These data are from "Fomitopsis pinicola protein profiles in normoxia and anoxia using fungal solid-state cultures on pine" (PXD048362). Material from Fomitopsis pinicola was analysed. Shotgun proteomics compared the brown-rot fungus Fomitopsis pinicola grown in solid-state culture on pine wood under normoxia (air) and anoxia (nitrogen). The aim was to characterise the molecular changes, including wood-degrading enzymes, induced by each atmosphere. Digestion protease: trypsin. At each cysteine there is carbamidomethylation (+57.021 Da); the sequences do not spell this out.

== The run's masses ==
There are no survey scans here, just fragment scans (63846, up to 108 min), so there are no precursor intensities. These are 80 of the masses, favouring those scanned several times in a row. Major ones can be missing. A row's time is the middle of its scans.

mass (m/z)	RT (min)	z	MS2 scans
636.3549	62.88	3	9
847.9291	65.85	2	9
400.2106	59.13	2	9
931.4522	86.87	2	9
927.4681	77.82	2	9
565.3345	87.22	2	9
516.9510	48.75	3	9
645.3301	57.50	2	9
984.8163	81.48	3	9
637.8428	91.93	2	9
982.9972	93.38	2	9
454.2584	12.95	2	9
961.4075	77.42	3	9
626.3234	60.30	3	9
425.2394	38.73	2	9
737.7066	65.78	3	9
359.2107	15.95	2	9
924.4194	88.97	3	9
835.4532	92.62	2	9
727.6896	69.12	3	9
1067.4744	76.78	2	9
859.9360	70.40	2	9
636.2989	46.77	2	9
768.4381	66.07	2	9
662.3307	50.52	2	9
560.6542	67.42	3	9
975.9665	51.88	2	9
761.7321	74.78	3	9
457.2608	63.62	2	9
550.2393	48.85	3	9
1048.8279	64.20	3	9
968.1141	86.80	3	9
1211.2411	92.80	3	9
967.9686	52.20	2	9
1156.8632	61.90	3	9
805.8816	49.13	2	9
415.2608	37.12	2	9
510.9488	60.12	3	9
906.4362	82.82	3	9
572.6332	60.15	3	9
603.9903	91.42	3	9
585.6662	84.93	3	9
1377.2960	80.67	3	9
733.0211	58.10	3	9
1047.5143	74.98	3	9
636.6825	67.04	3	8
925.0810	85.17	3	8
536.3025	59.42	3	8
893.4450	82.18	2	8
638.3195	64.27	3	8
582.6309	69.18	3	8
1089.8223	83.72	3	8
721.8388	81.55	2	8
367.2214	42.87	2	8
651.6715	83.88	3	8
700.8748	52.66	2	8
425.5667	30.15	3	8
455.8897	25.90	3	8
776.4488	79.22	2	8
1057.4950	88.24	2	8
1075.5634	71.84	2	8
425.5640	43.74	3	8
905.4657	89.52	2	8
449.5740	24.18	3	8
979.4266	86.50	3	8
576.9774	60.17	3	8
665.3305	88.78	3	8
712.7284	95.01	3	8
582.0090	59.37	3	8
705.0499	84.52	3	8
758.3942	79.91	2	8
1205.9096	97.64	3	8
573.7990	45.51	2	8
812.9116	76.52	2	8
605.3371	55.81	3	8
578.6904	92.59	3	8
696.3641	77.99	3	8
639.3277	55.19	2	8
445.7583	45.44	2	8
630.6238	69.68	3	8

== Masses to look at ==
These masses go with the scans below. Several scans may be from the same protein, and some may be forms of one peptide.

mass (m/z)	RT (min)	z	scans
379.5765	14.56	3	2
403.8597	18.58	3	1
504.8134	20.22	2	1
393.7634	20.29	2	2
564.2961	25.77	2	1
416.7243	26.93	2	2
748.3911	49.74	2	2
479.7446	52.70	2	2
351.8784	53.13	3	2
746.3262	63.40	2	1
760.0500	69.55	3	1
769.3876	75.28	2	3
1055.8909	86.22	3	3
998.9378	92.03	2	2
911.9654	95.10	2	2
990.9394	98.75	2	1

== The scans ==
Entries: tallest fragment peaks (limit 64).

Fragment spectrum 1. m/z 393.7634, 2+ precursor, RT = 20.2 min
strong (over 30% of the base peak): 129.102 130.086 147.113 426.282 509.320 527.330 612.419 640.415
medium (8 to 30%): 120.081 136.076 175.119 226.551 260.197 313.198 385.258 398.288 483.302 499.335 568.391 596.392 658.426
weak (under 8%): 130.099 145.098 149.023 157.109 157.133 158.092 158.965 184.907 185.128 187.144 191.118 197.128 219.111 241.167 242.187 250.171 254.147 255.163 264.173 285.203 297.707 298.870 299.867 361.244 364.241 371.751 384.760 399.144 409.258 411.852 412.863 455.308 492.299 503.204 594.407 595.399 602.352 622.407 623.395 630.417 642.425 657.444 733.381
Peak labels:
m/z 129.102: y1-H2O
m/z 130.086: y1-NH3
m/z 147.113: y1
m/z 242.187: y2-H2O
m/z 255.163: b5-H2O++
m/z 260.197: y2
m/z 285.203: a3
m/z 313.198: b3
m/z 361.244: y3
m/z 384.760: prec-H2O++
m/z 398.288: a4
m/z 409.258: b4-NH3
m/z 426.282: b4
m/z 499.335: a5
m/z 509.320: b5-H2O
m/z 527.330: b5
m/z 612.419: a6
m/z 622.407: b6-H2O
m/z 630.417: y6
m/z 640.415: b6
Putative IDs:
  RGVLTLK	95%

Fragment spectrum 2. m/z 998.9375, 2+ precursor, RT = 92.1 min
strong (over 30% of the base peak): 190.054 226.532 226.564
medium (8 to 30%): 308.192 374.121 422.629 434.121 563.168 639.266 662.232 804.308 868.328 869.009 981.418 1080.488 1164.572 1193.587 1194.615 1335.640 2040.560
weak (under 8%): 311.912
Peak labels:
m/z 190.054: b1
m/z 374.121: EDE internal
m/z 434.121: b3
m/z 563.168: b4
m/z 639.266: y6
m/z 662.232: b5
m/z 804.308: b7
m/z 868.328: y8
m/z 981.418: y9
m/z 1080.488: y10
m/z 1193.587: y11
m/z 1335.640: y13
Putative IDs:
  [+42.0106]-M[+15.9949]EDEVAALVIDNGSGMCK	99%

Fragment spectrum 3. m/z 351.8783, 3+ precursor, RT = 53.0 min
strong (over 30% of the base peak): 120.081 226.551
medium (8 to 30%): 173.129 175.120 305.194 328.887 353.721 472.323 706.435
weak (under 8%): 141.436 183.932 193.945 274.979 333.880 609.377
Peak labels:
m/z 120.081: immonium F
m/z 175.120: y1
m/z 305.194: y5++
m/z 353.721: y6++
m/z 472.323: y4
m/z 609.377: y5
m/z 706.435: y6
Putative IDs:
  FSLPHAILR	99%

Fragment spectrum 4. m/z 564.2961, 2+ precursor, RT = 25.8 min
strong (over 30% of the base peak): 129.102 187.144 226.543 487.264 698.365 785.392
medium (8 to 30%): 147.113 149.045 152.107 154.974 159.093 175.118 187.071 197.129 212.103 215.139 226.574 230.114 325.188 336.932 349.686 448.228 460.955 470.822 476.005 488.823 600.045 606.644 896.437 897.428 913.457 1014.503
Peak labels:
m/z 129.102: y1-H2O
m/z 147.113: y1
m/z 159.093: immonium W
m/z 187.144: a2
m/z 197.129: b2-H2O
m/z 212.103: PN internal
m/z 215.139: b2
m/z 230.114: TQ internal
m/z 325.188: b3-H2O
m/z 349.686: y6++
m/z 448.228: y8-H2O++
m/z 487.264: y4
m/z 698.365: y6
m/z 785.392: y7
m/z 896.437: y8-NH3
m/z 913.457: y8
m/z 1014.503: y9
Putative IDs:
  LTQSPNPGWK	99%

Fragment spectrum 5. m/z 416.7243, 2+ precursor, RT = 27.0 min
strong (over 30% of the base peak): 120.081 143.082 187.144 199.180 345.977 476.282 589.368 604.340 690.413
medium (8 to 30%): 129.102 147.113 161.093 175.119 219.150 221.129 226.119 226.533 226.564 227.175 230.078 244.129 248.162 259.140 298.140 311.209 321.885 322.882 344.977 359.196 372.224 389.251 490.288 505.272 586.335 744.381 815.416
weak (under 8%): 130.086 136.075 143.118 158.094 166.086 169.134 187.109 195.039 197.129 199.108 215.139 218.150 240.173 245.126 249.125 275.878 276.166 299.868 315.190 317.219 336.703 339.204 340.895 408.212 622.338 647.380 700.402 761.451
Peak labels:
m/z 129.102: y1-H2O
m/z 130.086: y1-NH3
m/z 147.113: y1
m/z 230.078: b2
m/z 248.162: y2
m/z 359.196: y3-H2O
m/z 408.212: prec-NH3++
m/z 490.288: y4
m/z 586.335: y5-NH3
Putative IDs:
  DNILETK	85%
Likely also present: AATISLTR, 2+, precursor 416.75. Ions: b2 143.082, y1 175.119, b3 244.129, y2 276.166, y3 389.251, y4 476.282, y5 589.368, y6 690.413, y7 761.451

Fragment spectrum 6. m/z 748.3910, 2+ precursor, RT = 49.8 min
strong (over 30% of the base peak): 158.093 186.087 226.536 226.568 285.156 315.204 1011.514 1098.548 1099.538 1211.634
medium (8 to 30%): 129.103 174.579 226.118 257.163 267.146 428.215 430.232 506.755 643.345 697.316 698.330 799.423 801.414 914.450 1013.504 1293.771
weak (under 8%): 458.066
Peak labels:
m/z 129.103: y1-H2O
m/z 158.093: a2
m/z 186.087: b2
m/z 257.163: a3
m/z 267.146: b3-H2O
m/z 285.156: b3
m/z 315.204: y3
m/z 428.215: VNVD internal
m/z 430.232: y4
m/z 643.345: y6
m/z 914.450: y9
m/z 1011.514: y10
m/z 1098.548: y11
m/z 1211.634: y12
Putative IDs:
  NAVLSPDGVNVDPAK	99%

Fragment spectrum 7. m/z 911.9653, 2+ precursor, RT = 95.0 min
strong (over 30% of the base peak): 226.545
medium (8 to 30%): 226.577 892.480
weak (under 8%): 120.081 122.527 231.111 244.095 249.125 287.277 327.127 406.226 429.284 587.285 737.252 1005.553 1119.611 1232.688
Peak labels:
m/z 120.081: immonium F
m/z 249.125: a2
m/z 406.226: y4
m/z 892.480: y8
m/z 1005.553: y9
m/z 1119.611: y10
m/z 1232.688: y11
Putative IDs:
  EFADQLNIPFLETSAK	90%

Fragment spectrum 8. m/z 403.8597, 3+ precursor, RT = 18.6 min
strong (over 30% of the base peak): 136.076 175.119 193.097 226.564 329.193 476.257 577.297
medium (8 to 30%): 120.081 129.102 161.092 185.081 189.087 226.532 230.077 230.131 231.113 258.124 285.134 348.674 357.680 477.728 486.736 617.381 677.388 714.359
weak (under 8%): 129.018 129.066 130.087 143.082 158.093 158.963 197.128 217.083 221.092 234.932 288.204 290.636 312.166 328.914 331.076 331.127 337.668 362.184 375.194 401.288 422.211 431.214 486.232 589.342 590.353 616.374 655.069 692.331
Peak labels:
m/z 120.081: immonium F
m/z 136.076: immonium Y
m/z 158.093: y1-NH3
m/z 175.119: y1
m/z 193.097: a2
m/z 221.092: b2
m/z 285.134: FH internal
m/z 348.674: y6-H2O++
m/z 357.680: y6++
m/z 422.211: y7-H2O++
m/z 431.214: y7++
m/z 577.297: y5
m/z 714.359: y6
Putative IDs:
  GYQFHTTAER	99%

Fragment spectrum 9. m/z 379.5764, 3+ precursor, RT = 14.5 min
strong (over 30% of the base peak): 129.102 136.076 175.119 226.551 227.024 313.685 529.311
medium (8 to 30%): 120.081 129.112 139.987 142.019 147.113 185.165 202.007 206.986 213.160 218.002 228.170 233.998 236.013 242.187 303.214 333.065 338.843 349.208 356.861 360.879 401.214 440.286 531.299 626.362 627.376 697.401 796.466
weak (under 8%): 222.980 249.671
Peak labels:
m/z 129.102: y1-H2O
m/z 129.112: immonium R
m/z 147.113: y1
m/z 228.170: b2
m/z 303.214: y2
m/z 313.685: y5++
m/z 349.208: y6++
m/z 529.311: y4
m/z 626.362: y5
m/z 697.401: y6
m/z 796.466: y7
Putative IDs:
  VKIVAPPERK	99%

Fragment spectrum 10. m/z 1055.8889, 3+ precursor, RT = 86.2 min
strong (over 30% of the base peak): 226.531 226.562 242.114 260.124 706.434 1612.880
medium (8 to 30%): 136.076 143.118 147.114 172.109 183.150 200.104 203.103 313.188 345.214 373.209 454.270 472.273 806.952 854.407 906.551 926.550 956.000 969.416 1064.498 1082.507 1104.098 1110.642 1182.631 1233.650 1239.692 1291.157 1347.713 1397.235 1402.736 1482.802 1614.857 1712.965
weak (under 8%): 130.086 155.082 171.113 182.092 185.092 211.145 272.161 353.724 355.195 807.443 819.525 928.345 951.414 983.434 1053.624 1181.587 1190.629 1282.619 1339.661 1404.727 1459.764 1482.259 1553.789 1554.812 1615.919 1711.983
Peak labels:
m/z 136.076: immonium Y
m/z 143.118: GI-CO internal
m/z 171.113: GI internal
m/z 183.150: PI-CO internal
m/z 185.092: b2-H2O
m/z 203.103: b2
m/z 211.145: PI internal
m/z 242.114: b3-H2O
m/z 260.124: b3
m/z 272.161: TGI internal
m/z 345.214: y6-NH3++
m/z 353.724: y6++
m/z 355.195: b4-H2O
m/z 373.209: b4
m/z 454.270: b5-H2O
m/z 472.273: b5
m/z 706.434: y6
m/z 806.952: y14++
m/z 819.525: y7
m/z 906.551: y8
m/z 1053.624: y9
m/z 1104.098: y20++
m/z 1110.642: y10
m/z 1233.650: y23++
m/z 1239.692: y11
m/z 1282.619: y24-NH3++
m/z 1291.157: y24++
m/z 1347.713: y25++
m/z 1397.235: y26++
m/z 1402.736: y12
m/z 1482.259: y28++
m/z 1553.789: b16
m/z 1612.880: y14
m/z 1711.983: y15
Putative IDs:
  TTGIVLDSGDGVTHTVPIYEGFSLPHAILR	99%

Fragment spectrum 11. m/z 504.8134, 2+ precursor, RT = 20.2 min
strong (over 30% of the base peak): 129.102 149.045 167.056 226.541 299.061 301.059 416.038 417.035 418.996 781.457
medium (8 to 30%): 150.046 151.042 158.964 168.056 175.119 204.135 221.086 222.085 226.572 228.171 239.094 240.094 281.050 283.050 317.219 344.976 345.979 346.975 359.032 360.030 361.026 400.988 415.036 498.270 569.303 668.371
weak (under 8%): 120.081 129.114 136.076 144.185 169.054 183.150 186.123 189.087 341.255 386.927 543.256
Compared with scan 9, the neutral mass is about 128.10 Da lighter. Shared peaks include that scan's b2. Shifted by that mass: that scan's y2 to 175.119 (y1 here), y5 to 498.270 (y4 here), y6 to 569.303 (y5 here), y7 to 668.371 (y6 here).
Peak labels:
m/z 129.114: immonium R
m/z 175.119: y1
m/z 228.171: b2
m/z 341.255: b3
m/z 498.270: y4
m/z 569.303: y5
m/z 668.371: y6
m/z 781.457: y7
Putative IDs:
  VKIVAPPER	90%

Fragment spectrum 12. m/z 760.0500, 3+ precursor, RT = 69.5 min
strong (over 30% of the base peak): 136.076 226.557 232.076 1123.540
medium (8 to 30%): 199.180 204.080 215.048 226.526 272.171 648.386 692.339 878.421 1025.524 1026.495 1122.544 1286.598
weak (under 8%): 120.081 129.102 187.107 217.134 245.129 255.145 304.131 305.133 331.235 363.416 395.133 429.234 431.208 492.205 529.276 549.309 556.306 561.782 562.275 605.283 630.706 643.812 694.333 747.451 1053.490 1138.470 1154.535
Peak labels:
m/z 120.081: immonium F
m/z 129.102: y1-H2O
m/z 136.076: immonium Y
m/z 305.133: b4-H2O
m/z 549.309: b6
m/z 648.386: b7
m/z 747.451: b8
m/z 1025.524: b10
m/z 1053.490: y9
m/z 1154.535: y10
Putative IDs:
  GAHGIIVVYDVTDNDTFTNVK	90%
Likely also present: ACYPFWYQEPR, 2+, precursor 758.84. Ions: b2 232.076, y2 272.171, y4 529.276, y5 692.339, y6 878.421, y8 1122.544

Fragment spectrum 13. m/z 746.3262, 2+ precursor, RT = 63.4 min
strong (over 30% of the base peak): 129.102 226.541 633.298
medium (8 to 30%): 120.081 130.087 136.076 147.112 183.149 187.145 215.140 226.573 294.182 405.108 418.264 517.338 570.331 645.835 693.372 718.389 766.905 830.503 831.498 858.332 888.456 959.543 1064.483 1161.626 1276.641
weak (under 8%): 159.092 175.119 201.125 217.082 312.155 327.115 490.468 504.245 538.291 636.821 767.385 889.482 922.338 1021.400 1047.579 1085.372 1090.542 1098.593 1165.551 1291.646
Peak labels:
m/z 120.081: immonium F
m/z 129.102: y1-H2O
m/z 130.087: y1-NH3
m/z 136.076: immonium Y
m/z 147.112: y1
m/z 294.182: y2
m/z 327.115: b2
m/z 570.331: y4
m/z 858.332: b7-CH4SO
m/z 922.338: b7
m/z 1021.400: b8-CH4SO
m/z 1064.483: y8
m/z 1085.372: b8
m/z 1165.551: y9
Putative IDs:
  [+42.0106]-M[+15.9949]HTSEYDYLFK	99%

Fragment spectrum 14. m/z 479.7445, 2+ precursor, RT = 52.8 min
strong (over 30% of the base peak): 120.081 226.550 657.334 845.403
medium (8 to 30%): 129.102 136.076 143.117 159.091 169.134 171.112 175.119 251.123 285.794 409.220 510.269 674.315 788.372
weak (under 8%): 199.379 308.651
Peak labels:
m/z 120.081: immonium F
m/z 136.076: immonium Y
m/z 143.117: a2
m/z 171.112: b2
m/z 175.119: y1
m/z 409.220: y3
m/z 510.269: y4
m/z 657.334: y5
m/z 788.372: y6
m/z 845.403: y7
Putative IDs:
  LGMFTYAR	99%

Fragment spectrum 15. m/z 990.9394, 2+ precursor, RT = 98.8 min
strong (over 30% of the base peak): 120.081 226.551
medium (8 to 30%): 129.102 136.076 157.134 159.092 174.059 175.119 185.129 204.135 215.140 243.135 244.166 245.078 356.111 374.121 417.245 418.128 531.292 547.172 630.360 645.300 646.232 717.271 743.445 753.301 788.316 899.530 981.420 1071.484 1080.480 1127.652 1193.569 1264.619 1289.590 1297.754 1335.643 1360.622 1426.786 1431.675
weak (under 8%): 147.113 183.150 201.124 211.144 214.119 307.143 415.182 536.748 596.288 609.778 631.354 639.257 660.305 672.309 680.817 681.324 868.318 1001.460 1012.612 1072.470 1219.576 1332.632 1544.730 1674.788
Compared with scan 2, this peptide measures about 16.00 Da lighter. Shared peaks include that scan's y6, y8, y9, y10, y11 and y13. Shifted by that mass: that scan's b1 to 174.059, b3 to 418.128, b4 to 547.172, b5 to 646.232, b7 to 788.316.
Peak labels:
m/z 129.102: y1-H2O
m/z 147.113: y1
m/z 174.059: b1
m/z 307.143: y2
m/z 356.111: EDE-H2O internal
m/z 374.121: EDE internal
m/z 415.182: DEVA internal
m/z 418.128: b3
m/z 547.172: b4
m/z 639.257: y6
m/z 646.232: b5
m/z 717.271: b6
m/z 753.301: y7
m/z 788.316: b7
m/z 868.318: y8
m/z 981.420: y9
m/z 1080.480: y10
m/z 1193.569: y11
m/z 1264.619: y12
m/z 1335.643: y13
Putative IDs:
  [+42.0106]-MEDEVAALVIDNGSGMCK	99%

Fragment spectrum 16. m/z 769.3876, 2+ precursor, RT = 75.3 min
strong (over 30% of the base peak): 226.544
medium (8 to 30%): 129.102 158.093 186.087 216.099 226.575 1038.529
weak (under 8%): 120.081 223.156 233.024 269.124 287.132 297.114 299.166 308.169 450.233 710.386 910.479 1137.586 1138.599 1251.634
Peak labels:
m/z 120.081: immonium F
m/z 129.102: y1-H2O
m/z 158.093: a2
m/z 186.087: b2
m/z 269.124: b3-H2O
m/z 287.132: b3
m/z 450.233: y4
m/z 710.386: y6
m/z 1038.529: y9
m/z 1137.586: y10
m/z 1138.599: y10 isotope
m/z 1251.634: y11
Putative IDs:
  NATNVEQAFLTMAK	90%

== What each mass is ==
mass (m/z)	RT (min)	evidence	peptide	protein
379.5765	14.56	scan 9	VKIVAPPERK	Actin 1 (A0A165KXH3)
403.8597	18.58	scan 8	GYQFHTTAER	Actin 1 (A0A165KXH3)
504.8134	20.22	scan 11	VKIVAPPER	Actin 1 (A0A165KXH3)
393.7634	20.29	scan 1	RGVLTLK	Actin 1 (A0A165KXH3)
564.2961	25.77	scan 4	LTQSPNPGWK	Flavin reductase like domain-containing protein (S8FTC5)
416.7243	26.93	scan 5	DNILETK	Flavin reductase like domain-containing protein (S8FTC5)
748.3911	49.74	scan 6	NAVLSPDGVNVDPAK	Flavin reductase like domain-containing protein (S8FTC5)
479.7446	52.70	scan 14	LGMFTYAR	Flavin reductase like domain-containing protein (S8FTC5)
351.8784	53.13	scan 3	FSLPHAILR	Actin 1 (A0A165KXH3)
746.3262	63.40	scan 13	[+42.0106]-M[+15.9949]HTSEYDYLFK	GTP-binding protein ypt1 (A0A165Q577)
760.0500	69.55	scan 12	GAHGIIVVYDVTDNDTFTNVK	GTP-binding protein ypt1 (A0A165Q577)
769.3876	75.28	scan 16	NATNVEQAFLTMAK	GTP-binding protein ypt1 (A0A165Q577)
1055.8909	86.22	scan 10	TTGIVLDSGDGVTHTVPIYEGFSLPHAILR	Actin 1 (A0A165KXH3)
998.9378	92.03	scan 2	[+42.0106]-M[+15.9949]EDEVAALVIDNGSGMCK	Actin 1 (A0A165KXH3)
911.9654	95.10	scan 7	EFADQLNIPFLETSAK	GTP-binding protein ypt1 (A0A165Q577)
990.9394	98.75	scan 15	[+42.0106]-MEDEVAALVIDNGSGMCK	Actin 1 (A0A165KXH3)

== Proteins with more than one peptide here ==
- Scans 1, 2, 3, 8, 9, 10, 11 and 15: 7 peptides of Actin 1 (DAEQUDRAFT_733519, A0A165KXH3, Daedalea quercina). These scans cover residues 1-18, 62-68, 148-177, 197-206 and 327-336 of its 375 residues.
- Scans 4, 5, 6 and 14: 4 peptides of Flavin reductase like domain-containing protein (FOMPIDRAFT_38483, S8FTC5, Fomitopsis schrenkii). These scans cover residues 34-43, 139-145, 233-247 and 254-261 of its 292 residues.
- Scans 7, 12, 13 and 16: 4 peptides of GTP-binding protein ypt1 (DAEQUDRAFT_727199, A0A165Q577, Daedalea quercina). These scans cover residues 1-11, 81-101 and 139-168 of its 205 residues.